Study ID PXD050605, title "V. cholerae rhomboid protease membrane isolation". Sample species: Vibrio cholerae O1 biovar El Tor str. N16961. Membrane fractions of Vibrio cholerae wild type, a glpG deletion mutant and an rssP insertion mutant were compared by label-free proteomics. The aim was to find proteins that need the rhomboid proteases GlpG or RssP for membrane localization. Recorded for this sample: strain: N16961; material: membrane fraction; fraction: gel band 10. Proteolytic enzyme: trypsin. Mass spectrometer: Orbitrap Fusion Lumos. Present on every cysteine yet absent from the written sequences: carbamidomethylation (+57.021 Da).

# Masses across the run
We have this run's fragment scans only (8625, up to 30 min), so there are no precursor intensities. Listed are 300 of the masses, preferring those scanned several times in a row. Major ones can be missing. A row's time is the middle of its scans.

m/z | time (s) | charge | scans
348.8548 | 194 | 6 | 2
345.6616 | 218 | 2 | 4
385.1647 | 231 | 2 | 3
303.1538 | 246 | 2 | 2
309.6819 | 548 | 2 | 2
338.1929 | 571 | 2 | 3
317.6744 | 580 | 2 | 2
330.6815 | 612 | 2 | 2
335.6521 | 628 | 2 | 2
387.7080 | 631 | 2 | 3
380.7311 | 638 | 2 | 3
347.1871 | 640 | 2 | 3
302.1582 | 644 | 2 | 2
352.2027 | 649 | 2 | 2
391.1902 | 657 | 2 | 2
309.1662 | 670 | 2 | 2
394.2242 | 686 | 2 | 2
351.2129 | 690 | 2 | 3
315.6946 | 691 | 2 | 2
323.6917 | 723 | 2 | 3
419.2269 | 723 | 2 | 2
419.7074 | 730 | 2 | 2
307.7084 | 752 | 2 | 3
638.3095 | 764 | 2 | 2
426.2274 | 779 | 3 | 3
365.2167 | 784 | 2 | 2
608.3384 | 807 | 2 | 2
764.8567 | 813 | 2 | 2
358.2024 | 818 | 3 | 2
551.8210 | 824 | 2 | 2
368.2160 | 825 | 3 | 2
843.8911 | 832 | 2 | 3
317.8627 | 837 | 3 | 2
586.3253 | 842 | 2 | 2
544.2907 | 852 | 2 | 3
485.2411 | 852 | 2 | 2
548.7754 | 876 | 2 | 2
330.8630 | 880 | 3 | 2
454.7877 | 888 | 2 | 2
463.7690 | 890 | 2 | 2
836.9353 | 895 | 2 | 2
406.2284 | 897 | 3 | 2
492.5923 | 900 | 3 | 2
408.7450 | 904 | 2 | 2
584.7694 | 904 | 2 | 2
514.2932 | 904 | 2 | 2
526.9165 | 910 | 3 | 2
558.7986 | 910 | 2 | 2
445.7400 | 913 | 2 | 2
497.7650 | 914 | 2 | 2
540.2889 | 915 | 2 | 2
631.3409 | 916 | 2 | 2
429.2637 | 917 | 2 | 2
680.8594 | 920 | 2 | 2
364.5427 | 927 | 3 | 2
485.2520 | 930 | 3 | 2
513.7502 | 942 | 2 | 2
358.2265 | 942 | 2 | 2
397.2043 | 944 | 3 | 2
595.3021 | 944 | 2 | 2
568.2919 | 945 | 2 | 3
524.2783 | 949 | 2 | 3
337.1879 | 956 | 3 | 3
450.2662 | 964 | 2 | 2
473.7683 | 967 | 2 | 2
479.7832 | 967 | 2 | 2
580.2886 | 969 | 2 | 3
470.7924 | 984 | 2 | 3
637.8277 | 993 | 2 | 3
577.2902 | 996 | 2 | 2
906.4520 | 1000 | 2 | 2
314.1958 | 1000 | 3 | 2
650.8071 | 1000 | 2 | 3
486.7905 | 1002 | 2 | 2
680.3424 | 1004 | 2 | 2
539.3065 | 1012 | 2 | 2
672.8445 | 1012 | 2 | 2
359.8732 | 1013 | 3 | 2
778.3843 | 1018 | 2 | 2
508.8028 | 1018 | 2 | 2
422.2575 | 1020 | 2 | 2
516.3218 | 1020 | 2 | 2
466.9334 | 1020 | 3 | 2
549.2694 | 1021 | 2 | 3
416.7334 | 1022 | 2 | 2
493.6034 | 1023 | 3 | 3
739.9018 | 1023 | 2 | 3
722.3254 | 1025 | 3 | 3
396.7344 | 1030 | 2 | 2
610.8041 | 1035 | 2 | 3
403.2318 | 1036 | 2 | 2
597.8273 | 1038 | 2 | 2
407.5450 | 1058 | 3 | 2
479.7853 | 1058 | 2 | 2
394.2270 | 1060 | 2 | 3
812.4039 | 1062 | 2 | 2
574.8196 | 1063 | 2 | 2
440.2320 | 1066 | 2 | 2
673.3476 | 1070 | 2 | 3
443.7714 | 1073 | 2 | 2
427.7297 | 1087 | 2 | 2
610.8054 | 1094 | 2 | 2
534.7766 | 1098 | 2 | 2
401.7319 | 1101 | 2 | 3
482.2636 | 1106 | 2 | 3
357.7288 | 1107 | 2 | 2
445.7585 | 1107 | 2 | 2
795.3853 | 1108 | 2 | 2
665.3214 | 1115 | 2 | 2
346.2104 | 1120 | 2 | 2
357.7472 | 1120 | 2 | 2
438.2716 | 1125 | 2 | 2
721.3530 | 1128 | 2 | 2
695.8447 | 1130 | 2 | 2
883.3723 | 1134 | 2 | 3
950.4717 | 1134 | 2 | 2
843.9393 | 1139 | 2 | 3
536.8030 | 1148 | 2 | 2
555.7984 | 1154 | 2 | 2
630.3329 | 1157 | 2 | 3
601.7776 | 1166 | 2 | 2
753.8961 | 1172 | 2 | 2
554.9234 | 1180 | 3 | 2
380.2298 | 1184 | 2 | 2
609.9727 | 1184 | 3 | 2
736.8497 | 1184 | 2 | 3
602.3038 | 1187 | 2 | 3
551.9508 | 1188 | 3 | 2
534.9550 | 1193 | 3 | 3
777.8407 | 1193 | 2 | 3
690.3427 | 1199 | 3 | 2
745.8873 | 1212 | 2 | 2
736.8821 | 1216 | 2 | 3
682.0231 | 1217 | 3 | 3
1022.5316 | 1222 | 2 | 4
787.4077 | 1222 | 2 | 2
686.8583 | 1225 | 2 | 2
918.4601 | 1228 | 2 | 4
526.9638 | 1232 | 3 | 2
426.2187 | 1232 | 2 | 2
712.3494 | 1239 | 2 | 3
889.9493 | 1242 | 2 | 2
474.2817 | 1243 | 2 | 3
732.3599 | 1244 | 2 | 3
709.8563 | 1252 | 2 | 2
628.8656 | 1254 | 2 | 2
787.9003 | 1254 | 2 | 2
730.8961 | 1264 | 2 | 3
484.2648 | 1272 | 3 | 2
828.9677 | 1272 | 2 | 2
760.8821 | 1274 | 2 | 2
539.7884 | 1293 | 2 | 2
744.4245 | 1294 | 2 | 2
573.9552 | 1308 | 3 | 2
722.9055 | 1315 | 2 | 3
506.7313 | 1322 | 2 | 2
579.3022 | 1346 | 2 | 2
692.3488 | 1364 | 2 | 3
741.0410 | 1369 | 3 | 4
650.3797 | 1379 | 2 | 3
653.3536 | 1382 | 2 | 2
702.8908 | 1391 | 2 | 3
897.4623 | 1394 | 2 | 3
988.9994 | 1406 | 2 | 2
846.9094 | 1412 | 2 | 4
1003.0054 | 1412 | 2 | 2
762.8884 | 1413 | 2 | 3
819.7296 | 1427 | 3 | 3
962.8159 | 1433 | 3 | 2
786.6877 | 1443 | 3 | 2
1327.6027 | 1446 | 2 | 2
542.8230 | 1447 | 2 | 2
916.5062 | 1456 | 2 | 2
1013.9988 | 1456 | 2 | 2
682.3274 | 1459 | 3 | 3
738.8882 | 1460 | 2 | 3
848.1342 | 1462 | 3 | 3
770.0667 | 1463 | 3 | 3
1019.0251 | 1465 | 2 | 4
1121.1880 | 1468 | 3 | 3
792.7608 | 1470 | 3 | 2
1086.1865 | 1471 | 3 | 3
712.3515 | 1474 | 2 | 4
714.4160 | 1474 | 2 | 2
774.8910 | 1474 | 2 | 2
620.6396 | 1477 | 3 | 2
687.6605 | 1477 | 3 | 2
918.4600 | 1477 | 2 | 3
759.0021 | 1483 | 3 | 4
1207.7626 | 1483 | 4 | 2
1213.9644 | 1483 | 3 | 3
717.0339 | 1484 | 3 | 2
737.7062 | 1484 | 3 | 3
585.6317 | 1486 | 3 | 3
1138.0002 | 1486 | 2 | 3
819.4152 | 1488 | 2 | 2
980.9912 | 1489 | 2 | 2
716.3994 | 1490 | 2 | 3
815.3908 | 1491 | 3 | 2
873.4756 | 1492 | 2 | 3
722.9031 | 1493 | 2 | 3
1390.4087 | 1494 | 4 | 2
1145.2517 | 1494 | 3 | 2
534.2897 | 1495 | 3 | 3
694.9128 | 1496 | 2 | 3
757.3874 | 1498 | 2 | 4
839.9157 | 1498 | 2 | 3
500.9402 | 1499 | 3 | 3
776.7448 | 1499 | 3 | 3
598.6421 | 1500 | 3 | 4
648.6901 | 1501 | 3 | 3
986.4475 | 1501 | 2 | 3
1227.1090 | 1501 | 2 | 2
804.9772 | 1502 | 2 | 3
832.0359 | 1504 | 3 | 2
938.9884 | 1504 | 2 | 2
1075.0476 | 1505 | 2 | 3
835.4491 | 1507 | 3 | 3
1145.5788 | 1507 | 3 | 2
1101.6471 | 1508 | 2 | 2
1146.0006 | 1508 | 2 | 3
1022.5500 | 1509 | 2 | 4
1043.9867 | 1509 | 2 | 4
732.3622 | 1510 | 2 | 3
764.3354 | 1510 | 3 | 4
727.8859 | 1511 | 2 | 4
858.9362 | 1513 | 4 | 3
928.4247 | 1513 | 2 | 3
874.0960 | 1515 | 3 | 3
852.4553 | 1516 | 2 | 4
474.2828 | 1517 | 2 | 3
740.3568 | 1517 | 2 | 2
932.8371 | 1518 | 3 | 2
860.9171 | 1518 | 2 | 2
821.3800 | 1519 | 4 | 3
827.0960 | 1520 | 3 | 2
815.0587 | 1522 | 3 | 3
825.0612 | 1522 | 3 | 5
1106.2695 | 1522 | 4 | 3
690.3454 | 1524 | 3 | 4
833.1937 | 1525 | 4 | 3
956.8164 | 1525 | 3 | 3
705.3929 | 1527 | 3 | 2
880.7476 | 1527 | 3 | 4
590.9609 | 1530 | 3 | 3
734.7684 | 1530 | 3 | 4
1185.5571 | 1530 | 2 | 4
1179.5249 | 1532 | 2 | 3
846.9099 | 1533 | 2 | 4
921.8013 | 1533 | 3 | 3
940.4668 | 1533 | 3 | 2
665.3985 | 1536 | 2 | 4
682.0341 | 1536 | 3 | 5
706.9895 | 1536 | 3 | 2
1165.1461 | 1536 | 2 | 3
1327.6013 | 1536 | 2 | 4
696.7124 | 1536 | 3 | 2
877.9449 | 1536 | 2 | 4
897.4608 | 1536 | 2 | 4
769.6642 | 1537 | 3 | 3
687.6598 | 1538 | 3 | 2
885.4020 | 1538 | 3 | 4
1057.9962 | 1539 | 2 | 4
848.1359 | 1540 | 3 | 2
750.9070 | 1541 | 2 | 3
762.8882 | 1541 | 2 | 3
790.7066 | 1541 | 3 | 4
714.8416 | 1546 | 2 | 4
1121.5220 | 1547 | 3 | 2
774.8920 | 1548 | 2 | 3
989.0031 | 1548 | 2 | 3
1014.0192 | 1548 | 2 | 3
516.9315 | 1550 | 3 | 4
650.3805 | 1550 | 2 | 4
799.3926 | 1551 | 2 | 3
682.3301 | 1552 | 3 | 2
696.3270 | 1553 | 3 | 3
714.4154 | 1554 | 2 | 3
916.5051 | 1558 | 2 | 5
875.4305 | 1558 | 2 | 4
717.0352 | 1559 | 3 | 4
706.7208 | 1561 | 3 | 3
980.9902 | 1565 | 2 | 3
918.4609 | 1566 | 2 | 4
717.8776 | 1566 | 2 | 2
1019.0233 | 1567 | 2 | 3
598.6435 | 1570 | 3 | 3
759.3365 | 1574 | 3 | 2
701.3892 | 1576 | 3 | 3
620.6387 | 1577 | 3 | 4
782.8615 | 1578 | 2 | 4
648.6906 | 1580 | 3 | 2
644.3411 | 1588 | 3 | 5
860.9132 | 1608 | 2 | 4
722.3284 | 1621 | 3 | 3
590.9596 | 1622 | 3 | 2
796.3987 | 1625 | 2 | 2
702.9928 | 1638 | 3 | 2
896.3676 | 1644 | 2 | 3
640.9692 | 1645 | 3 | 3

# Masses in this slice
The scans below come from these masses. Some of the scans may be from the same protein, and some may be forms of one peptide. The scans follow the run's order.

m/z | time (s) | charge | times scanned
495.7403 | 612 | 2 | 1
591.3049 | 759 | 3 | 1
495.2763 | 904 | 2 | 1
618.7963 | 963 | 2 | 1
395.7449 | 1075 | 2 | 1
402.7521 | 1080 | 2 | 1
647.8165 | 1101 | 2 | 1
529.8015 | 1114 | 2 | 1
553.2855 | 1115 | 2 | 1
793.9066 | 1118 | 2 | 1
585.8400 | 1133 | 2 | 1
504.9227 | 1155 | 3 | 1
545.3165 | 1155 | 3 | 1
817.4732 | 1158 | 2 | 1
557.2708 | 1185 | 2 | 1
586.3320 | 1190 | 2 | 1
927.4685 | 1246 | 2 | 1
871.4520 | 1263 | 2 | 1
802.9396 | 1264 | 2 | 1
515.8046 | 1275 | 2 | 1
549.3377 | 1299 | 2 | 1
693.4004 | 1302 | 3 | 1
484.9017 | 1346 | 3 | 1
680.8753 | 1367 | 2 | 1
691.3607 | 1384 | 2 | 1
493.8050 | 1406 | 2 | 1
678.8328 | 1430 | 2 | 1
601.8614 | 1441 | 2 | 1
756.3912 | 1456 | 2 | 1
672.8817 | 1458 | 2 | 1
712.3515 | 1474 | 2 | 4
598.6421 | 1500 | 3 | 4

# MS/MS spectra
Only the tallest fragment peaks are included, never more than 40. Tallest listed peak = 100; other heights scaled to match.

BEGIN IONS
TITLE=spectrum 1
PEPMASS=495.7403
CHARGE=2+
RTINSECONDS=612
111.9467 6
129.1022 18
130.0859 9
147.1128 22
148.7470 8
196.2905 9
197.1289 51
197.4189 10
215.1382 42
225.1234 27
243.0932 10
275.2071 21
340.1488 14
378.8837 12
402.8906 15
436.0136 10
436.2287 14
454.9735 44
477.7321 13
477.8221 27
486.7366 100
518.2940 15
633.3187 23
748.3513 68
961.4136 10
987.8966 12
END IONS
Rank 1: ELDDNEKK - almost certain, 99%
Protein: Pole-localizer protein TmaR (tmaR, Q9KLK2)
Matched peaks: 486.7366 is parent-H2O²⁺, 748.3513 is y6, 215.1382 is a2, 225.1234 is b2-H2O, 633.3187 is y5, 147.1128 is y1, 275.2071 is y2, 129.1022 is y1-H2O, 518.2940 is y4, 340.1488 is b3-H2O, 130.0859 is y1-NH3

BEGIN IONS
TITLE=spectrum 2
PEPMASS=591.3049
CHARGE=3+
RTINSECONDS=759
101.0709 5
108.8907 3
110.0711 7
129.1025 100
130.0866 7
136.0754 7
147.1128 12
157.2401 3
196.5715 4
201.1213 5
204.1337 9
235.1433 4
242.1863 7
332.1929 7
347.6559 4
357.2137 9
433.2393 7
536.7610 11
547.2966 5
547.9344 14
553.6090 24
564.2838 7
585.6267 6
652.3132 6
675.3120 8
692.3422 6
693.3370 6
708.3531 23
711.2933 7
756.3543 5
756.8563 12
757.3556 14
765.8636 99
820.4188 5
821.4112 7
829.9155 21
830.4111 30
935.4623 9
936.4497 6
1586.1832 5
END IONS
Rank 1: IKDLTEHDKQMTQGK - almost certain, 99%
Protein: Pole-localizer protein TmaR (tmaR, Q9KLK2)
Matched peaks: 129.1025 is y1-H2O, 765.8636 is y13²⁺, 830.4111 is y14²⁺ 13C, 553.6090 is y14³⁺, 708.3531 is y12²⁺, 829.9155 is y14²⁺, 757.3556 is y13-NH3²⁺, 756.8563 is y13-H2O²⁺, 147.1128 is y1, 536.7610 is y9²⁺, 204.1337 is y2, 357.2137 is b3, 935.4623 is y8, 675.3120 is y6-NH3, 433.2393 is y4, 821.4112 is y14-NH3²⁺, 564.2838 is y5, 242.1863 is b2, 332.1929 is y3, 130.0866 is y1-NH3, 110.0711 is immonium H, 585.6267 is parent-NH3³⁺, 692.3422 is y6, 101.0709 is immonium Q

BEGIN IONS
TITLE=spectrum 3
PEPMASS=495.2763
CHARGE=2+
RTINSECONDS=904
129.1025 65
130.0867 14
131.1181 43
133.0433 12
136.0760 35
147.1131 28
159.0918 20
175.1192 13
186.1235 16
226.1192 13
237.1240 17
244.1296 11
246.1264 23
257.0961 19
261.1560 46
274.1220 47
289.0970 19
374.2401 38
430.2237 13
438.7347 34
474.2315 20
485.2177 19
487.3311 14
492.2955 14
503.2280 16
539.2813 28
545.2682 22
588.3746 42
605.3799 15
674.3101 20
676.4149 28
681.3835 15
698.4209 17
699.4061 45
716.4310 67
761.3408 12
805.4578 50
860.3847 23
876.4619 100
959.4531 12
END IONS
Rank 1: ICQTILNK - almost certain, 99%
Protein: GGDEF family protein (VC_A0080, Q9KN85)
Matched peaks: 876.4619 is y7, 716.4310 is y6, 129.1025 is y1-H2O, 274.1220 is b2, 261.1560 is y2, 699.4061 is y6-NH3, 588.3746 is y5, 374.2401 is y3, 438.7347 is y7²⁺, 147.1131 is y1, 246.1264 is a2, 485.2177 is b4-H2O, 289.0970 is internal CQ, 698.4209 is y6-H2O, 503.2280 is b4, 130.0867 is y1-NH3, 430.2237 is y7-NH3²⁺, 133.0433 is immonium C(cam), 244.1296 is y2-NH3
Probable second peptide in the scan: GKEAIVFAR [z=2] - 175.1192 is y1, 186.1235 is b2, 492.2955 is y4, 605.3799 is y5, 676.4149 is y6, 805.4578 is y7

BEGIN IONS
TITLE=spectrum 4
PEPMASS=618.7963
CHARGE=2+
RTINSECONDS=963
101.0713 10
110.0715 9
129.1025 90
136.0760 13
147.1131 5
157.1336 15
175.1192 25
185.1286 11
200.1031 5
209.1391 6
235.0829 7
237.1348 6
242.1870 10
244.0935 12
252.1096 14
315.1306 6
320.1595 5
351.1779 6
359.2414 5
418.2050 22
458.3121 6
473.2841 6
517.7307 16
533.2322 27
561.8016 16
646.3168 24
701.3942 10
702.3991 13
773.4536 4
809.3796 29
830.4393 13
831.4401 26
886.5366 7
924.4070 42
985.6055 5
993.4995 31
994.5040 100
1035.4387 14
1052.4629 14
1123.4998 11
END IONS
Rank 1: LAQDYIDQDR - almost certain, 99%
Protein: GGDEF family protein (VC_A0080, Q9KN85)
Matched peaks: 924.4070 is y7, 809.3796 is y6, 533.2322 is y4, 175.1192 is y1, 646.3168 is y5, 418.2050 is y3, 517.7307 is y8-H2O²⁺, 157.1336 is a2, 1035.4387 is y8-NH3, 1052.4629 is y8, 136.0760 is immonium Y, 185.1286 is b2, 1123.4998 is y9, 101.0713 is immonium Q, 315.1306 is internal AQD

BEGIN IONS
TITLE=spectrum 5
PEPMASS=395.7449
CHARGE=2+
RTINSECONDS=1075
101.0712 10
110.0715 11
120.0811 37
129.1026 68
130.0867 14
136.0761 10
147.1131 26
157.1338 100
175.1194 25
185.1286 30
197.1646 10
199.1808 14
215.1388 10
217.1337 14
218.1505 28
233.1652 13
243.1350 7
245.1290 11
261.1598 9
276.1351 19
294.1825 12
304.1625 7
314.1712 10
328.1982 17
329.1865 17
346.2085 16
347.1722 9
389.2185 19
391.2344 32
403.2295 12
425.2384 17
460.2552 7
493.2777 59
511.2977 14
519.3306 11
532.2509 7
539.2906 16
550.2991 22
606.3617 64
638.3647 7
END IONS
Rank 1: ALIFQAK - almost certain, 99%
Protein: SecA-related protein (VC_A0628, Q9KLW3)
Matched peaks: 157.1338 is a2, 129.1026 is y1-H2O, 606.3617 is y5, 493.2777 is y4, 120.0811 is immonium F, 185.1286 is b2, 218.1505 is y2, 147.1131 is y1, 389.2185 is internal IFQ, 276.1351 is internal FQ, 329.1865 is y3-NH3, 328.1982 is y3-H2O, 346.2085 is y3, 130.0867 is y1-NH3, 233.1652 is internal IF-CO, 101.0712 is immonium Q, 347.1722 is internal FQA, 261.1598 is internal IF, 460.2552 is internal IFQA
Probable second peptide in the scan: DGRPIVFVER [z=3] - 175.1194 is y1, 304.1625 is y2, 403.2295 is y3, 539.2906 is b5, 550.2991 is y4, 638.3647 is b6

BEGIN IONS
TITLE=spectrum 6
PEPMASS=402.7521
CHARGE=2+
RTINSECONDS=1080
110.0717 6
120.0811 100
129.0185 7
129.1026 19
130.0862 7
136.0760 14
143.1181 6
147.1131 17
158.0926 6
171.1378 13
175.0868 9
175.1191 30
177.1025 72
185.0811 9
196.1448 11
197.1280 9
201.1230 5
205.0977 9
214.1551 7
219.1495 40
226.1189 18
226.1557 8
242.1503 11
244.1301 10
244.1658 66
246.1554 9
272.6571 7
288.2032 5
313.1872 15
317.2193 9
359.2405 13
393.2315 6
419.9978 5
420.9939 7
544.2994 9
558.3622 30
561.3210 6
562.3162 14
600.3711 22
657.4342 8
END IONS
Rank 1: FVLQAVK - highly likely, 95%
Protein: Uncharacterized protein (VC_A0729, Q9KLL4)
Matched peaks: 120.0811 is immonium F, 219.1495 is a2, 558.3622 is y5, 129.1026 is y1-H2O, 147.1131 is y1, 313.1872 is internal LQA, 317.2193 is y3, 657.4342 is y6, 130.0862 is y1-NH3

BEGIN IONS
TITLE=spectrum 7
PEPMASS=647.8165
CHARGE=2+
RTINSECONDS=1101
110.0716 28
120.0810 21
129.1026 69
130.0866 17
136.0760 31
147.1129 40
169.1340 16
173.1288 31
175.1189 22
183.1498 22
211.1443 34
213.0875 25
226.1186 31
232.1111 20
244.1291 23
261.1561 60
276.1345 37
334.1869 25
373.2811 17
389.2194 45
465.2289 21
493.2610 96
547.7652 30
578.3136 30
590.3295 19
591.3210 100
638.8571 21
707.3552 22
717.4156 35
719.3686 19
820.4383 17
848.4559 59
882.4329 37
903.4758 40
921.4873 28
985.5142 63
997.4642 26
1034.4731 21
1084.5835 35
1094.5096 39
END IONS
Rank 1: SLPDYELTNSR - almost certain, 99%
Protein: Lipid A biosynthesis acyltransferase (lpxL, Q9KVD3)
Matched peaks: 1094.5096 is y9, 882.4329 is y7, 136.0760 is immonium Y, 173.1288 is a2, 547.7652 is y9²⁺, 997.4642 is y8, 175.1189 is y1, 719.3686 is y6, 590.3295 is y5
Probable second peptide in the scan: IPVHMIETINK [z=2] - 147.1129 is y1, 211.1443 is b2, 261.1561 is y2, 578.3136 is b5, 717.4156 is y6, 820.4383 is b7, 848.4559 is y7, 921.4873 is b8, 985.5142 is y8, 1084.5835 is y9

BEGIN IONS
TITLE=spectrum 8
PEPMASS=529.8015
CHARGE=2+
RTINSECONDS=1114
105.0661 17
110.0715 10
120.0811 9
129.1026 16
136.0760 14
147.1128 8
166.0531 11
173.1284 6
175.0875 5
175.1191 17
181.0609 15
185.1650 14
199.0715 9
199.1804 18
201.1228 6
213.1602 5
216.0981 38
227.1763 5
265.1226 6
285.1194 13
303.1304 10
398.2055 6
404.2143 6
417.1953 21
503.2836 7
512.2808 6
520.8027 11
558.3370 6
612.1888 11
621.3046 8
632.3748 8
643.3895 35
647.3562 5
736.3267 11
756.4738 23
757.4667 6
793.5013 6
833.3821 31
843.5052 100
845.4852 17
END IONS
Rank 1: SQSLINQLR - almost certain, 99%
Protein: GGDEF family protein (VC_A0080, Q9KN85)
Matched peaks: 843.5052 is y7, 216.0981 is b2, 643.3895 is y5, 756.4738 is y6, 199.1804 is internal LI-CO, 175.1191 is y1, 285.1194 is b3-H2O, 303.1304 is b3, 199.0715 is b2-NH3, 173.1284 is internal SL-CO, 398.2055 is b4-H2O, 201.1228 is internal SL, 227.1763 is internal LI

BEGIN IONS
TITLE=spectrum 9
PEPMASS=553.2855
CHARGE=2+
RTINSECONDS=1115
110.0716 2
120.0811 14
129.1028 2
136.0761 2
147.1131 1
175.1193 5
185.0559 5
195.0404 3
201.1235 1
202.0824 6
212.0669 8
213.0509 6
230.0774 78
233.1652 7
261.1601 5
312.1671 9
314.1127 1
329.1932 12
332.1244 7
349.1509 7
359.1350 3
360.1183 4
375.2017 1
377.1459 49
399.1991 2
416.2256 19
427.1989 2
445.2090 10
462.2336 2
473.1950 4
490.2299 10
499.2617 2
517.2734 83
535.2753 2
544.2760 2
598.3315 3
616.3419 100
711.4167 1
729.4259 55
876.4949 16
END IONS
Rank 1: DNFLVTSPGR - almost certain, 99%
Protein: SecA-related protein (VC_A0628, Q9KLW3)
Matched peaks: 616.3419 is y6, 517.2734 is y5, 230.0774 is b2, 729.4259 is y7, 377.1459 is b3, 416.2256 is y4, 876.4949 is y8, 120.0811 is immonium F, 329.1932 is y3, 490.2299 is b4, 312.1671 is y3-NH3, 212.0669 is b2-H2O, 233.1652 is internal FL-CO, 349.1509 is a3, 213.0509 is b2-NH3, 202.0824 is a2, 261.1601 is internal FL, 175.1193 is y1, 360.1183 is b3-NH3, 359.1350 is b3-H2O, 598.3315 is y6-H2O, 399.1991 is y4-NH3, 499.2617 is y5-H2O, 462.2336 is a4, 544.2760 is parent-H2O²⁺, 375.2017 is internal NFL, 711.4167 is y7-H2O, 201.1235 is internal VT

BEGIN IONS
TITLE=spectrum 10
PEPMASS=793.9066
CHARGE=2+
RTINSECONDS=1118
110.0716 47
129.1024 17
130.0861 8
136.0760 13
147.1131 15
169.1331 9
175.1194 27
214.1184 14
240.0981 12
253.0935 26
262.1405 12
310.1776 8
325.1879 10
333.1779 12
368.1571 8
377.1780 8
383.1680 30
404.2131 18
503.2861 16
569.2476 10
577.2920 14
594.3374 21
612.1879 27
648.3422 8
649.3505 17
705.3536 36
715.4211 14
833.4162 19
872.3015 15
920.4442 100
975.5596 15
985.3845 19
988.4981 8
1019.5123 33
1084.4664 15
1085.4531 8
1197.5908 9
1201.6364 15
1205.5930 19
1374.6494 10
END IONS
Rank 1: QQEPVQVEPIEYK - highly likely, 90%
Protein: Transcriptional activator HlyU (VC_A0562, Q9KM27)
Matched peaks: 920.4442 is b8-H2O, 129.1024 is y1-H2O, 649.3505 is y5, 1201.6364 is y10, 147.1131 is y1, 136.0760 is immonium Y, 240.0981 is b2-NH3, 325.1879 is internal PVQ, 988.4981 is y8-NH3, 130.0861 is y1-NH3, 310.1776 is y2, 368.1571 is b3-H2O

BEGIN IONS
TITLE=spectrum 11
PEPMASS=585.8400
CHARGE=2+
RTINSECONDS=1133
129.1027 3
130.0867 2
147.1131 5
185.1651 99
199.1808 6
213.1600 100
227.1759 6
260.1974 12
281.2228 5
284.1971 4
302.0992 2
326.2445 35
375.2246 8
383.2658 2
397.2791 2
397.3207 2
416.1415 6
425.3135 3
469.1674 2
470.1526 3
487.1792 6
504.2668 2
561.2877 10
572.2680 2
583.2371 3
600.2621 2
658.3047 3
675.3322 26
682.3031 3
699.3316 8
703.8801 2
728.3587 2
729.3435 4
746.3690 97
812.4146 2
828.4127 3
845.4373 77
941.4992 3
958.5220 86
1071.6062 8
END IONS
Rank 1: VLLVANGEDIK - almost certain, 99%
Protein: Large ribosomal subunit protein bL21 (rplU, Q9KUT0)
Matched peaks: 213.1600 is b2, 185.1651 is a2, 746.3690 is y7, 958.5220 is y9, 845.4373 is y8, 326.2445 is b3, 675.3322 is y6, 260.1974 is y2, 561.2877 is y5, 1071.6062 is y10, 375.2246 is y3, 227.1759 is internal LL, 199.1808 is internal LL-CO, 416.1415 is internal NGED, 147.1131 is y1, 729.3435 is y7-NH3, 284.1971 is internal LVA, 941.4992 is y9-NH3, 828.4127 is y8-NH3, 425.3135 is b4, 658.3047 is y6-NH3, 129.1027 is y1-H2O, 728.3587 is y7-H2O, 302.0992 is internal GED, 504.2668 is y4, 397.3207 is a4, 397.2791 is internal LLVA, 130.0867 is y1-NH3

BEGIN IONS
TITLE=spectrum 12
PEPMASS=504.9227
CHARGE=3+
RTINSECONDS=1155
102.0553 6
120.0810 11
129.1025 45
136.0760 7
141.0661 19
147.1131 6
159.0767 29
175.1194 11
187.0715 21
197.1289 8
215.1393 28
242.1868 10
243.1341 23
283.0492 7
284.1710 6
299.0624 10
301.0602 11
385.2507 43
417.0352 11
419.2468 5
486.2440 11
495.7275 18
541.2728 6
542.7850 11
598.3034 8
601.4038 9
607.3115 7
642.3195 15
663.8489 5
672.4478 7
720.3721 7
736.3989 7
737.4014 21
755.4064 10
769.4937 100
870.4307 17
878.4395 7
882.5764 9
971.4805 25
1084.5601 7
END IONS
Rank 1: GELEITDLTEQHK - almost certain, 99%
Protein: SohB protein, peptidase U7 family (VC_1060, Q9KT45)
Matched peaks: 129.1025 is y1-H2O, 159.0767 is a2, 971.4805 is y8, 737.4014 is y6-H2O, 187.0715 is b2, 870.4307 is y7, 642.3195 is y5, 542.7850 is y9²⁺, 486.2440 is y8²⁺, 755.4064 is y6, 598.3034 is y10-H2O²⁺, 607.3115 is y10²⁺, 1084.5601 is y9, 102.0553 is immonium E, 284.1710 is y2, 147.1131 is y1, 541.2728 is y4, 663.8489 is y11²⁺

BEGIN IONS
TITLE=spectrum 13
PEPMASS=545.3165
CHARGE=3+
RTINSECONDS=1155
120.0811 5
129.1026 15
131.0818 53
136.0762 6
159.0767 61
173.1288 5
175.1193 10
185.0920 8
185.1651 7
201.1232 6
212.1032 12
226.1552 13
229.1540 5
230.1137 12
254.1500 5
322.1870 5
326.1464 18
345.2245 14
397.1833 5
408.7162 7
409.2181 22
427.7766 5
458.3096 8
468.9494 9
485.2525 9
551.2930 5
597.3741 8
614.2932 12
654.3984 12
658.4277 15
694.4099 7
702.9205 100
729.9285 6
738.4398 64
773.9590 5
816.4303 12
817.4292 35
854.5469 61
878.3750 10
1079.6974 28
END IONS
Rank 1: SAAPNNPKPVISIIGR - almost certain, 99%
Protein: NodB homology domain-containing protein (VC_0239, Q9KVA7)
Matched peaks: 702.9205 is y13²⁺, 738.4398 is y14²⁺, 854.5469 is y8, 159.0767 is b2, 131.0818 is a2, 1079.6974 is y10, 326.1464 is internal PNN, 658.4277 is y6, 345.2245 is y3, 226.1552 is internal PK, 654.3984 is y12²⁺, 212.1032 is b3-H2O, 230.1137 is b3, 175.1193 is y1, 468.9494 is y13³⁺, 458.3096 is y4, 597.3741 is y11²⁺, 694.4099 is y13-NH3²⁺, 729.9285 is y14-NH3²⁺, 201.1232 is internal IS, 397.1833 is internal APNN, 173.1288 is internal IS-CO, 773.9590 is y15²⁺, 427.7766 is y8²⁺, 551.2930 is internal PNNPK

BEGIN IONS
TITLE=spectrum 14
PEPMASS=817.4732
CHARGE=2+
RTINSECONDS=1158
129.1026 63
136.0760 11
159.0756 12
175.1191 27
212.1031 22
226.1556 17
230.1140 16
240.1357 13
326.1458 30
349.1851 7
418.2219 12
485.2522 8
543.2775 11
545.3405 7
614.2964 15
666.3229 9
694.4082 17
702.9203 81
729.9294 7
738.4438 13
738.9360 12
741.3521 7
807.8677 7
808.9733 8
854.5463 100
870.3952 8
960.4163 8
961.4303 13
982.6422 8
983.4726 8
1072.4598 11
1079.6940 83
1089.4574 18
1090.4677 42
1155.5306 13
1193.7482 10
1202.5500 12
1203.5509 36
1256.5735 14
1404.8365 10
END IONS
The same neutral mass as scan 13, in a different charge state and at about the same time. Recurring here: that scan's b2, b3, y1, y8, y10, y13²⁺ and y14²⁺.
Rank 1: SAAPNNPKPVISIIGR - almost certain, 99%
Protein: NodB homology domain-containing protein (VC_0239, Q9KVA7)
Matched peaks: 854.5463 is y8, 1079.6940 is y10, 702.9203 is y13²⁺, 326.1458 is internal PNN, 175.1191 is y1, 212.1031 is b3-H2O, 694.4082 is y13-NH3²⁺, 226.1556 is internal PK, 230.1140 is b3, 738.4438 is y14²⁺, 240.1357 is internal AAP, 159.0756 is b2, 1404.8365 is y13, 1193.7482 is y11, 982.6422 is y9, 729.9294 is y14-NH3²⁺, 545.3405 is y5

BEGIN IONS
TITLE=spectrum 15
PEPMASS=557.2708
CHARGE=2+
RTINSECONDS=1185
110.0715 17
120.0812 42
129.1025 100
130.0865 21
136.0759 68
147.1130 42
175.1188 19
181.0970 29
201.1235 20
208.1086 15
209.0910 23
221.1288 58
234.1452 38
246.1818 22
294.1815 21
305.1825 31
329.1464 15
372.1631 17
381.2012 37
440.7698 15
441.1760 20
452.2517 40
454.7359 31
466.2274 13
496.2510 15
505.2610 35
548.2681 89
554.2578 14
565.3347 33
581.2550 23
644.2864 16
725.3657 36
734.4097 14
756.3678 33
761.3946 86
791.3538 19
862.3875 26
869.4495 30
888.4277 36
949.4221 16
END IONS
Rank 1: QPYCLFASK - highly likely, 90%
Protein: GGDEF family protein (VC_A0080, Q9KN85)
Matched peaks: 129.1025 is y1-H2O, 548.2681 is parent-H2O²⁺, 136.0759 is immonium Y, 147.1130 is y1, 120.0812 is immonium F, 452.2517 is y4, 234.1452 is y2, 725.3657 is y6, 888.4277 is y7, 565.3347 is y5, 305.1825 is y3, 862.3875 is b7-H2O, 209.0910 is b2-NH3, 130.0865 is y1-NH3, 791.3538 is b6-H2O, 949.4221 is b8-H2O, 644.2864 is b5-H2O, 208.1086 is b2-H2O

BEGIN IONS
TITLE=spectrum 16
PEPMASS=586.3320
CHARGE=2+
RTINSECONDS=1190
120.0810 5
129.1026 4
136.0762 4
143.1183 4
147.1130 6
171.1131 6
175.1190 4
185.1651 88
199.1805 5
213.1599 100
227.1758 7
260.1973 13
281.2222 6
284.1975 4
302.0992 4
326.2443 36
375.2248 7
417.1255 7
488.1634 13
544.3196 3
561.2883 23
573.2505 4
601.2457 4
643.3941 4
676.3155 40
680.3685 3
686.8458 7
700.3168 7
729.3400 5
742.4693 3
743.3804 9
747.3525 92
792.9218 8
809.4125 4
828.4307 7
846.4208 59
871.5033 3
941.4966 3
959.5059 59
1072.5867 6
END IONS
Relative to scan 11, the neutral mass is about 0.98 Da heavier. Shared peaks include that scan's b2, b3, y1, y2, y3 and y5. Moved by the same mass: that scan's y6 to 676.3155, y7 to 747.3525, y8 to 846.4208, y9 to 959.5059, y10 to 1072.5867.
Rank 1: VLLVAN(+0.98)GEDIK - almost certain, 99%
Protein: Large ribosomal subunit protein bL21 (rplU, Q9KUT0)
Matched peaks: 213.1599 is b2, 747.3525 is y7, 185.1651 is a2, 959.5059 is y9, 846.4208 is y8, 676.3155 is y6, 326.2443 is b3, 561.2883 is y5, 260.1973 is y2, 375.2248 is y3, 227.1758 is internal LL, 417.1255 is internal N(+0.98)GED, 171.1131 is internal VA, 1072.5867 is y10, 147.1130 is y1, 199.1805 is internal LL-CO, 729.3400 is y7-H2O, 284.1975 is internal LVA, 143.1183 is internal VA-CO, 129.1026 is y1-H2O, 302.0992 is internal N(+0.98)GE, 941.4966 is y9-H2O

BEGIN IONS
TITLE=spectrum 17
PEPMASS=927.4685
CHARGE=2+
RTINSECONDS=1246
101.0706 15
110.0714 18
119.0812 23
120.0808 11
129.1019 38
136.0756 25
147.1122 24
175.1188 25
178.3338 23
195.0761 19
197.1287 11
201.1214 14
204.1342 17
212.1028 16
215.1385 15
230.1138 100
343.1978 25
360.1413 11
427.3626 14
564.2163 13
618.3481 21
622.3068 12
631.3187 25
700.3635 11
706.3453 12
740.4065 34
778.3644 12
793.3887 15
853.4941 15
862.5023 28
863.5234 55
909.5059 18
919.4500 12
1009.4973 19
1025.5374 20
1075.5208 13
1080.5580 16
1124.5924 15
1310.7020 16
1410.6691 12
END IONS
Rank 1: no reliable match

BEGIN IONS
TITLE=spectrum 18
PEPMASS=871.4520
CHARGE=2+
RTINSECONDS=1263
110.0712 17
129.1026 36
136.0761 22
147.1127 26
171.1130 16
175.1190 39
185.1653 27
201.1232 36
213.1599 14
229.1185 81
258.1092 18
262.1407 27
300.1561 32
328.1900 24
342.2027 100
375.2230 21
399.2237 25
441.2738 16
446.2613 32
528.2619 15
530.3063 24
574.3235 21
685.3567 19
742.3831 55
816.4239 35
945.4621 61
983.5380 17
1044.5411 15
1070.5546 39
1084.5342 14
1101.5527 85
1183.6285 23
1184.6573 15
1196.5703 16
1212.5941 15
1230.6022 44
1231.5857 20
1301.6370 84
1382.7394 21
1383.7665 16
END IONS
Rank 1: LDLVAEGVENQQALDK - almost certain, 99%
Protein: GGDEF family protein (VC_A0080, Q9KN85)
Matched peaks: 342.2027 is b3, 1101.5527 is y10, 1301.6370 is y12, 229.1185 is b2, 945.4621 is y8, 1230.6022 is y11, 201.1232 is a2, 129.1026 is y1-H2O, 816.4239 is y7, 300.1561 is internal VAE, 446.2613 is y4, 185.1653 is internal LV-CO, 262.1407 is y2, 147.1127 is y1, 399.2237 is internal DLVA, 328.1900 is internal DLV, 375.2230 is y3, 574.3235 is y5, 685.3567 is y6-NH3, 258.1092 is internal AEG, 441.2738 is b4, 171.1130 is internal VA, 1044.5411 is y9, 1212.5941 is y11-H2O, 213.1599 is internal LV, 1084.5342 is y10-NH3

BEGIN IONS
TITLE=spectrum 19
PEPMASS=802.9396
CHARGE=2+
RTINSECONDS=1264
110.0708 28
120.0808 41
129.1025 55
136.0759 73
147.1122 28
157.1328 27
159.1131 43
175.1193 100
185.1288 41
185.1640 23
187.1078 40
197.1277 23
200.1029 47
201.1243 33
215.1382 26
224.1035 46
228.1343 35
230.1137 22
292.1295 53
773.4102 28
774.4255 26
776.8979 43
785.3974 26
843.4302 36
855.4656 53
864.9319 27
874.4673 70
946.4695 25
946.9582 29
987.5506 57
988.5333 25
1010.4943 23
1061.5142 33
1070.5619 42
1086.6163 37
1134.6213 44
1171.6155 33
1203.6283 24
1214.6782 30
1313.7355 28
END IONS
Rank 1: YQVQVITGTPLTER - almost certain, 99%
Protein: NodB homology domain-containing protein (VC_0239, Q9KVA7)
Matched peaks: 175.1193 is y1, 136.0759 is immonium Y, 874.4673 is y8, 987.5506 is y9, 292.1295 is b2, 1070.5619 is b10-NH3, 1086.6163 is y10, 1214.6782 is y11, 1313.7355 is y12, 773.4102 is y7

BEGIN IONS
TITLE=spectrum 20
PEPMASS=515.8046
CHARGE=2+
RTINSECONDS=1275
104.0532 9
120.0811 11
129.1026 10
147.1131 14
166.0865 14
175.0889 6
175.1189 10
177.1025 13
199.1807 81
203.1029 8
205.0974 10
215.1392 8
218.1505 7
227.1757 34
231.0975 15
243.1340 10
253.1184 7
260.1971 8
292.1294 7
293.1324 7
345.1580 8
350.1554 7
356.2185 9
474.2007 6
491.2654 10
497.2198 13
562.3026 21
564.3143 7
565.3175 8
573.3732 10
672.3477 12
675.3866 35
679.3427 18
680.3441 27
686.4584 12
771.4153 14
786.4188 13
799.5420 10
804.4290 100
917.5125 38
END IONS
Rank 1: ILELACIAK - highly likely, 90%
Protein: GGDEF family protein (VC_A0080, Q9KN85)
Matched peaks: 804.4290 is y7, 199.1807 is a2, 917.5125 is y8, 675.3866 is y6, 227.1757 is b2, 562.3026 is y5, 147.1131 is y1, 786.4188 is y7-H2O, 491.2654 is y4, 129.1026 is y1-H2O, 243.1340 is internal LE, 356.2185 is b3, 215.1392 is internal LE-CO, 345.1580 is internal LAC, 218.1505 is y2, 474.2007 is internal ELAC

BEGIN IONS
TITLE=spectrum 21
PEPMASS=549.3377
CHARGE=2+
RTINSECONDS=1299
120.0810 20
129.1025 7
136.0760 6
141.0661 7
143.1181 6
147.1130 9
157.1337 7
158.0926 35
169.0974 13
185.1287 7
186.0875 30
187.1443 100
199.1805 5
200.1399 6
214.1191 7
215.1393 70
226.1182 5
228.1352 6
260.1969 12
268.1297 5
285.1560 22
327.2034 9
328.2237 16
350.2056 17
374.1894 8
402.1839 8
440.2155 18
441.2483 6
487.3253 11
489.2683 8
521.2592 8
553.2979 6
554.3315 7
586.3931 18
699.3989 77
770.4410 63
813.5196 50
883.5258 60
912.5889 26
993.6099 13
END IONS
Rank 1: NAVNIVNIIK - almost certain, 99%
Protein: SecA-related protein (VC_A0628, Q9KLW3)
Matched peaks: 813.5196 is y7, 158.0926 is a2, 186.0875 is b2, 912.5889 is y8, 285.1560 is b3, 586.3931 is y5, 260.1969 is y2, 487.3253 is y4, 147.1130 is y1, 327.2034 is internal VNI, 129.1025 is y1-H2O, 441.2483 is internal NIVN, 268.1297 is b3-NH3

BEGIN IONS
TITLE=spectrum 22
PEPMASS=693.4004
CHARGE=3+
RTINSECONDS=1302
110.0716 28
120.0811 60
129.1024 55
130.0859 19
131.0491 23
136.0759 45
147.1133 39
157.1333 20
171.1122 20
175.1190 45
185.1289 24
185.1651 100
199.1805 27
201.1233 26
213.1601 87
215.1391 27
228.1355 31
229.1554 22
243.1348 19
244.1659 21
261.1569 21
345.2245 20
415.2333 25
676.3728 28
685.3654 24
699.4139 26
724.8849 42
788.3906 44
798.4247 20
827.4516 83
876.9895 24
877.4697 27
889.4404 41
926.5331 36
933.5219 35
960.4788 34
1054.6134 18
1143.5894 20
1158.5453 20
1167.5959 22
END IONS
Rank 1: VLLVANGEDIKVGAPLVEGGK - highly likely, 90%
Protein: Large ribosomal subunit protein bL21 (rplU, Q9KUT0)
Matched peaks: 185.1651 is a2, 213.1601 is b2, 129.1024 is y1-H2O, 147.1133 is y1, 926.5331 is y10, 933.5219 is y19²⁺, 228.1355 is internal VGA, 699.4139 is y7, 876.9895 is y18²⁺, 261.1569 is y3, 130.0859 is y1-NH3

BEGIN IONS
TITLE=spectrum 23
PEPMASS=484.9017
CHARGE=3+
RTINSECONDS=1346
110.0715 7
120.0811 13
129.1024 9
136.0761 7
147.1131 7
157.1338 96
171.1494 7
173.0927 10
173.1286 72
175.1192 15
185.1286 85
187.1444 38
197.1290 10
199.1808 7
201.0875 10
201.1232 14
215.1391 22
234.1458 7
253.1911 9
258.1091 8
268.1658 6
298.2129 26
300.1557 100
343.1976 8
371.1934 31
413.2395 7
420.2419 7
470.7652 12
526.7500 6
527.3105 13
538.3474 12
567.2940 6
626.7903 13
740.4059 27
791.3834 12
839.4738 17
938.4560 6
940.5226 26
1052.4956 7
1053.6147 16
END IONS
Rank 1: SIAENFSHWFSK - almost certain, 99%
Protein: SecA-related protein (VC_A0628, Q9KLW3)
Matched peaks: 173.1286 is a2, 201.1232 is b2, 120.0811 is immonium F, 626.7903 is y10²⁺, 791.3834 is y6, 129.1024 is y1-H2O, 110.0715 is immonium H, 147.1131 is y1, 1052.4956 is y8, 234.1458 is y2, 567.2940 is y4, 526.7500 is y8²⁺, 938.4560 is y7

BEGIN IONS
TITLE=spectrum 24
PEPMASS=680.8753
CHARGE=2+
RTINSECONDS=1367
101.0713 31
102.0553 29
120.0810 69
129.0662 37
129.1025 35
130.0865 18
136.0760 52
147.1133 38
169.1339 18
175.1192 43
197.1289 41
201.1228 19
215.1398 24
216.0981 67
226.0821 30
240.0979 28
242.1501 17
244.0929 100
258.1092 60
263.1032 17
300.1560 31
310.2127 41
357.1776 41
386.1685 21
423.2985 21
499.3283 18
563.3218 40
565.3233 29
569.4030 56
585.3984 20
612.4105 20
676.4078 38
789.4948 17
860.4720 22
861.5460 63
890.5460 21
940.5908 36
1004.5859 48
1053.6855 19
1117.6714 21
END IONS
Rank 1: NEINTLLGLM(+15.99)VK - highly likely, 90%
Protein: SecA-related protein (VC_A0628, Q9KLW3)
Matched peaks: 244.0929 is b2, 216.0981 is a2, 1004.5859 is y9, 357.1776 is b3, 563.3218 is y5, 676.4078 is y6, 147.1133 is y1, 940.5908 is y9-CH4SO, 129.1025 is y1-H2O, 226.0821 is b2-H2O, 102.0553 is immonium E, 1117.6714 is y10, 890.5460 is y8, 612.4105 is y6-CH4SO, 130.0865 is y1-NH3, 499.3283 is y5-CH4SO, 789.4948 is y7

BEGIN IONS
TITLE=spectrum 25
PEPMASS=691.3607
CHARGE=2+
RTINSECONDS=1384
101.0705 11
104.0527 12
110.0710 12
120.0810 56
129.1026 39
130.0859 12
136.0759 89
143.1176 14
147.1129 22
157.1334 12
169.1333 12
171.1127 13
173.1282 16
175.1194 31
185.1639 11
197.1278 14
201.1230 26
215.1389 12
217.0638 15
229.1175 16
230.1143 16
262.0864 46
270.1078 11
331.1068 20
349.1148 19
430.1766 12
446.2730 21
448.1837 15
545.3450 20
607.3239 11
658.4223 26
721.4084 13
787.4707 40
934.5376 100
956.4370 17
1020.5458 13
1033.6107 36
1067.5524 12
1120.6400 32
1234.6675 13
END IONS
Rank 1: M(+15.99)NSVFEIVSLAR - almost certain, 99%
Protein: Pole-localizer protein TmaR (tmaR, Q9KLK2)
Matched peaks: 934.5376 is y8, 120.0810 is immonium F, 262.0864 is b2, 787.4707 is y7, 1033.6107 is y9, 1120.6400 is y10, 175.1194 is y1, 658.4223 is y6, 201.1230 is internal SL, 446.2730 is y4, 331.1068 is b3-H2O, 545.3450 is y5, 349.1148 is b3, 173.1282 is internal SL-CO, 448.1837 is b4, 1234.6675 is y11, 430.1766 is b4-H2O, 104.0527 is immonium M

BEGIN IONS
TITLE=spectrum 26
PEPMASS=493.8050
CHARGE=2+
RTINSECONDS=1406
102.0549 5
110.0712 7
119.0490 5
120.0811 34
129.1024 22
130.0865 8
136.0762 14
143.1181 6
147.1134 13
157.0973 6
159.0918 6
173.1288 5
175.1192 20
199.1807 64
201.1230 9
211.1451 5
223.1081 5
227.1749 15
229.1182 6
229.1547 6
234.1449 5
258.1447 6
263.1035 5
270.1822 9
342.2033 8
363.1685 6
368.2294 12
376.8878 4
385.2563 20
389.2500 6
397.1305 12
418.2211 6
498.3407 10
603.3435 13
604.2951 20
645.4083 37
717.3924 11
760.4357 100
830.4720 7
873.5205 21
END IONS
Rank 1: LLDFLPIR - almost certain, 99%
Protein: Fructose operon regulatory protein (fruR, Q9KM69)
Matched peaks: 760.4357 is y6, 199.1807 is a2, 645.4083 is y5, 120.0811 is immonium F, 873.5205 is y7, 175.1192 is y1, 385.2563 is y3, 227.1749 is b2, 368.2294 is y3-NH3, 498.3407 is y4, 201.1230 is internal LD-CO, 342.2033 is b3, 229.1182 is internal LD, 211.1451 is internal LP, 263.1035 is internal DF

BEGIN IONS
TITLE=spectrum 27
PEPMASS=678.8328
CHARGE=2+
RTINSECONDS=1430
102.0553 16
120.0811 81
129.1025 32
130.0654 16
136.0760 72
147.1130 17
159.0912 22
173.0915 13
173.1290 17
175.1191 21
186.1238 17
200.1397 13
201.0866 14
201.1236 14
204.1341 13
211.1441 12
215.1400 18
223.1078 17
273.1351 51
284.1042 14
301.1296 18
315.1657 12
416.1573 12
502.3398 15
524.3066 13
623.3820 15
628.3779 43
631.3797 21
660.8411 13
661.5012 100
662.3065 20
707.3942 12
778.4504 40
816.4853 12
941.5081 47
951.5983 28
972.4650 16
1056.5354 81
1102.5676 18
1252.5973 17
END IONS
Rank 1: NWDYFEILTR - almost certain, 99%
Protein: GGDEF family protein (VC_A0080, Q9KN85)
Matched peaks: 1056.5354 is y8, 120.0811 is immonium F, 136.0760 is immonium Y, 273.1351 is a2, 941.5081 is y7, 778.4504 is y6, 159.0912 is immonium W, 631.3797 is y5, 175.1191 is y1, 301.1296 is b2, 215.1400 is internal LT, 102.0553 is immonium E, 502.3398 is y4, 284.1042 is b2-NH3, 416.1573 is b3

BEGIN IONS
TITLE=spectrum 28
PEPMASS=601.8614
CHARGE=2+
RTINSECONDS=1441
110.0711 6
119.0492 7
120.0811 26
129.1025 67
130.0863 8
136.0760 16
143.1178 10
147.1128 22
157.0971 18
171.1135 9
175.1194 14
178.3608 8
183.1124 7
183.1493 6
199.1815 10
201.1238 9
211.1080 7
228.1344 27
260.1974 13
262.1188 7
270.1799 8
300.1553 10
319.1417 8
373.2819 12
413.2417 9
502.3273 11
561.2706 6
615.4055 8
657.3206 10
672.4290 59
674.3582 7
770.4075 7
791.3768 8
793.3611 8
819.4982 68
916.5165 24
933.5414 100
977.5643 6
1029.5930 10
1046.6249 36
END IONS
Rank 1: GVINFGLELLK - almost certain, 99%
Protein: SecA-related protein (VC_A0628, Q9KLW3)
Matched peaks: 933.5414 is y8, 819.4982 is y7, 129.1025 is a2, 672.4290 is y6, 1046.6249 is y9, 228.1344 is internal IN, 120.0811 is immonium F, 916.5165 is y8-NH3, 147.1128 is y1, 157.0971 is b2, 260.1974 is y2, 373.2819 is y3, 502.3273 is y4, 300.1553 is internal GLE, 1029.5930 is y9-NH3, 143.1178 is internal GL-CO, 413.2417 is internal GLEL, 171.1135 is internal GL, 270.1799 is b3, 615.4055 is y5, 319.1417 is internal NFG, 130.0863 is y1-NH3, 262.1188 is internal NF

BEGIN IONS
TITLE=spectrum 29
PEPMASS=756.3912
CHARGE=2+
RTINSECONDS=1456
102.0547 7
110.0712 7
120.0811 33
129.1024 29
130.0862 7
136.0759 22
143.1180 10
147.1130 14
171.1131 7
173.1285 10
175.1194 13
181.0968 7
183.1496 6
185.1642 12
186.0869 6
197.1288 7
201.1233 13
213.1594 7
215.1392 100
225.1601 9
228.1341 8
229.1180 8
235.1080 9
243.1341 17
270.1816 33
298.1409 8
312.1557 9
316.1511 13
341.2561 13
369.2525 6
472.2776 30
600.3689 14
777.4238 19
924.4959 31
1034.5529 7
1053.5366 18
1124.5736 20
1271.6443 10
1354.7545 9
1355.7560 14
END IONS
Rank 1: VTNYEDLLEIFR - highly likely, 90%
Protein: SecA-related protein (VC_A0628, Q9KLW3)
Matched peaks: 120.0811 is immonium F, 136.0759 is immonium Y, 175.1194 is y1, 201.1233 is b2, 173.1285 is a2, 298.1409 is b3-NH3, 1034.5529 is y8, 102.0547 is immonium E
Probable second peptide in the scan: VGLVVDTLIGQEEVVIKPLDK [z=3] - 147.1130 is y1, 270.1816 is b3, 369.2525 is b4, 472.2776 is y4, 600.3689 is y5, 1354.7545 is y12

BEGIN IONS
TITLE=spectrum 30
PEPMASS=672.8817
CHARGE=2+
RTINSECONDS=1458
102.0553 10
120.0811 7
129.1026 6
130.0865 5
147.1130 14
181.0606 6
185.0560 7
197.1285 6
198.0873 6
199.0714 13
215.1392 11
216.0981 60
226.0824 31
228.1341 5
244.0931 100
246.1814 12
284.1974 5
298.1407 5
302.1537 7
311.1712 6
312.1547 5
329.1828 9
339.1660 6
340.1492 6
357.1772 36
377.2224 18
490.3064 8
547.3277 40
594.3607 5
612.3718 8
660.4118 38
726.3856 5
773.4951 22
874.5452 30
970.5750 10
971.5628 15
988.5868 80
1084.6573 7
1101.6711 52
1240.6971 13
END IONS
Against scan 24, this peptide measures about 15.99 Da lighter. Shared peaks include that scan's b2, b3 and y1. Shifted by that mass: that scan's y5 to 547.3277, y6 to 660.4118, y7 to 773.4951, y8 to 874.5452, y9 to 988.5868.
Rank 1: NEINTLLGLMVK - almost certain, 99%
Protein: SecA-related protein (VC_A0628, Q9KLW3)
Matched peaks: 244.0931 is b2, 988.5868 is y9, 216.0981 is a2, 1101.6711 is y10, 547.3277 is y5, 660.4118 is y6, 357.1772 is b3, 226.0824 is b2-H2O, 874.5452 is y8, 773.4951 is y7, 377.2224 is y3, 971.5628 is y9-NH3, 147.1130 is y1, 246.1814 is y2, 215.1392 is internal TL, 970.5750 is y9-H2O, 102.0553 is immonium E, 329.1828 is a3, 490.3064 is y4, 302.1537 is internal GLM, 340.1492 is b3-NH3, 197.1285 is internal TL-H2O, 339.1660 is b3-H2O, 129.1026 is y1-H2O, 228.1341 is internal IN, 130.0865 is y1-NH3, 284.1974 is internal LLG

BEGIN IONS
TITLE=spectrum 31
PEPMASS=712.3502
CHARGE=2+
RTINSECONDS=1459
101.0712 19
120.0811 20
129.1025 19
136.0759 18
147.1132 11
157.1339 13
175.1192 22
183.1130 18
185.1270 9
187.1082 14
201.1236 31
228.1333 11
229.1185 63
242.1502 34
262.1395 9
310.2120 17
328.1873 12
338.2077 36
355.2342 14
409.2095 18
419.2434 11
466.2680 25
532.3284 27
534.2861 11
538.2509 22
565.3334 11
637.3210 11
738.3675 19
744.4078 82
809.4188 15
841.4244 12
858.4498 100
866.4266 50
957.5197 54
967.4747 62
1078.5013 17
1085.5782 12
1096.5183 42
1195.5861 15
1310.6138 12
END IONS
Rank 1: LDVETGATVEFDK - almost certain, 99%
Protein: Large ribosomal subunit protein bL21 (rplU, Q9KUT0)
Matched peaks: 229.1185 is b2, 967.4747 is y9, 866.4266 is y8, 1096.5183 is y10, 201.1236 is a2, 538.2509 is y4, 120.0811 is immonium F, 129.1025 is y1-H2O, 738.3675 is y6, 409.2095 is y3, 1078.5013 is y10-H2O, 1195.5861 is y11, 328.1873 is b3, 1310.6138 is y12, 637.3210 is y5, 147.1132 is y1, 262.1395 is y2

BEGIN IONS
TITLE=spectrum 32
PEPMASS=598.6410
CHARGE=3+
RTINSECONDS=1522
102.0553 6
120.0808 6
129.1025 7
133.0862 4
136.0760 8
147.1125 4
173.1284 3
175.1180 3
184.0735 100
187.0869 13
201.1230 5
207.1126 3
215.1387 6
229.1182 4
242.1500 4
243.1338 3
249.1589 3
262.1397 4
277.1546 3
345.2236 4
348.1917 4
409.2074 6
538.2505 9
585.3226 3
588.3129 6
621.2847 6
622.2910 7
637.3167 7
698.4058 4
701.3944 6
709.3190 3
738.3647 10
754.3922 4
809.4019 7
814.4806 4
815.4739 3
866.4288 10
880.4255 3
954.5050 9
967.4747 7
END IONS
Compared with scan 31, this peptide measures about 370.22 Da heavier. The peaks in common include that scan's y1, y2, y3, y4, y5, y6, y8 and y9. Moved by the same mass: scan 31's b3 to 698.4058 (b6 here).
Rank 1: LEKLDVETGATVEFDK - almost certain, 99%
Protein: Large ribosomal subunit protein bL21 (rplU, Q9KUT0)
Matched peaks: 866.4288 is y8, 738.3647 is y6, 538.2505 is y4, 637.3167 is y5, 809.4019 is y7, 129.1025 is y1-H2O, 967.4747 is y9, 120.0808 is immonium F, 409.2074 is y3, 215.1387 is a2, 102.0553 is immonium E, 262.1397 is y2, 147.1125 is y1, 698.4058 is b6, 243.1338 is b2

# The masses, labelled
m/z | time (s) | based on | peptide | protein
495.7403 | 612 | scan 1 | ELDDNEKK | tmaR
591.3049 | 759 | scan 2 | IKDLTEHDKQMTQGK | tmaR
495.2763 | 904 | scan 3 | ICQTILNK | GGDEF family protein (Q9KN85)
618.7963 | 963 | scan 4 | LAQDYIDQDR | GGDEF family protein (Q9KN85)
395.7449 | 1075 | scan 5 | ALIFQAK | SecA-related protein (Q9KLW3)
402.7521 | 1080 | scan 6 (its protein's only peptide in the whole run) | FVLQAVK | Uncharacterized protein (Q9KLL4) (rests on one peptide)
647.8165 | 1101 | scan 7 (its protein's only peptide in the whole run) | SLPDYELTNSR | lpxL (rests on one peptide)
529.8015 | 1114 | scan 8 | SQSLINQLR | GGDEF family protein (Q9KN85)
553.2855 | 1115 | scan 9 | DNFLVTSPGR | SecA-related protein (Q9KLW3)
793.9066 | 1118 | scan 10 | QQEPVQVEPIEYK | Transcriptional activator HlyU (Q9KM27)
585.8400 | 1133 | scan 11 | VLLVANGEDIK | rplU
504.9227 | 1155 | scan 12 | GELEITDLTEQHK | SohB protein, peptidase U7 family (Q9KT45)
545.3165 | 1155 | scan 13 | SAAPNNPKPVISIIGR | NodB homology domain-containing protein (Q9KVA7)
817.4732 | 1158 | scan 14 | SAAPNNPKPVISIIGR | NodB homology domain-containing protein (Q9KVA7)
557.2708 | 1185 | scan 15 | QPYCLFASK | GGDEF family protein (Q9KN85)
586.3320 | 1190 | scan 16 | VLLVAN(+0.98)GEDIK | rplU
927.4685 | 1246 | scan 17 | no label | -
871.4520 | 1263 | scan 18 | LDLVAEGVENQQALDK | GGDEF family protein (Q9KN85)
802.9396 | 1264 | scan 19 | YQVQVITGTPLTER | NodB homology domain-containing protein (Q9KVA7)
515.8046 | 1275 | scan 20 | ILELACIAK | GGDEF family protein (Q9KN85)
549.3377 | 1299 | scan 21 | NAVNIVNIIK | SecA-related protein (Q9KLW3)
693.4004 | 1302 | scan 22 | VLLVANGEDIKVGAPLVEGGK | rplU
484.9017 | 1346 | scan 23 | SIAENFSHWFSK | SecA-related protein (Q9KLW3)
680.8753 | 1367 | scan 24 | NEINTLLGLM(+15.99)VK | SecA-related protein (Q9KLW3)
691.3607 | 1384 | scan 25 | M(+15.99)NSVFEIVSLAR | tmaR
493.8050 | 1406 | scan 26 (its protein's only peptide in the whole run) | LLDFLPIR | fruR (rests on one peptide)
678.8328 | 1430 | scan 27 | NWDYFEILTR | GGDEF family protein (Q9KN85)
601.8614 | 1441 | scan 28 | GVINFGLELLK | SecA-related protein (Q9KLW3)
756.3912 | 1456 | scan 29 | VTNYEDLLEIFR | SecA-related protein (Q9KLW3)
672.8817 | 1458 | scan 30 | NEINTLLGLMVK | SecA-related protein (Q9KLW3)
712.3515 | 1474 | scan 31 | LDVETGATVEFDK | rplU
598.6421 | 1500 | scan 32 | LEKLDVETGATVEFDK | rplU

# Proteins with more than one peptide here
- Scans 1, 2 and 25: 3 peptides of Pole-localizer protein TmaR (tmaR, Q9KLK2). These scans cover residues 1-12, 20-27 and 90-104 of its 106 residues.
- Scans 3, 4, 8, 15, 18, 20 and 27: 7 peptides of GGDEF family protein (VC_A0080, Q9KN85). These scans cover residues 88-96, 169-177, 272-289, 379-388, 419-427 and 558-573 of its 607 residues.
- Scans 5, 9, 21, 23, 24, 28, 29 and 30: 7 peptides of SecA-related protein (VC_A0628, Q9KLW3). These scans cover residues 36-57, 63-74, 177-186, 200-211, 348-354 and 564-574 of its 724 residues.
- Scans 11, 16, 22, 31 and 32: 4 peptides of Large ribosomal subunit protein bL21 (rplU, Q9KUT0). These scans cover residues 22-58 of its 103 residues.
- Scans 13, 14 and 19: 2 peptides of NodB homology domain-containing protein (VC_0239, Q9KVA7). These scans cover residues 163-178 and 200-213 of its 590 residues.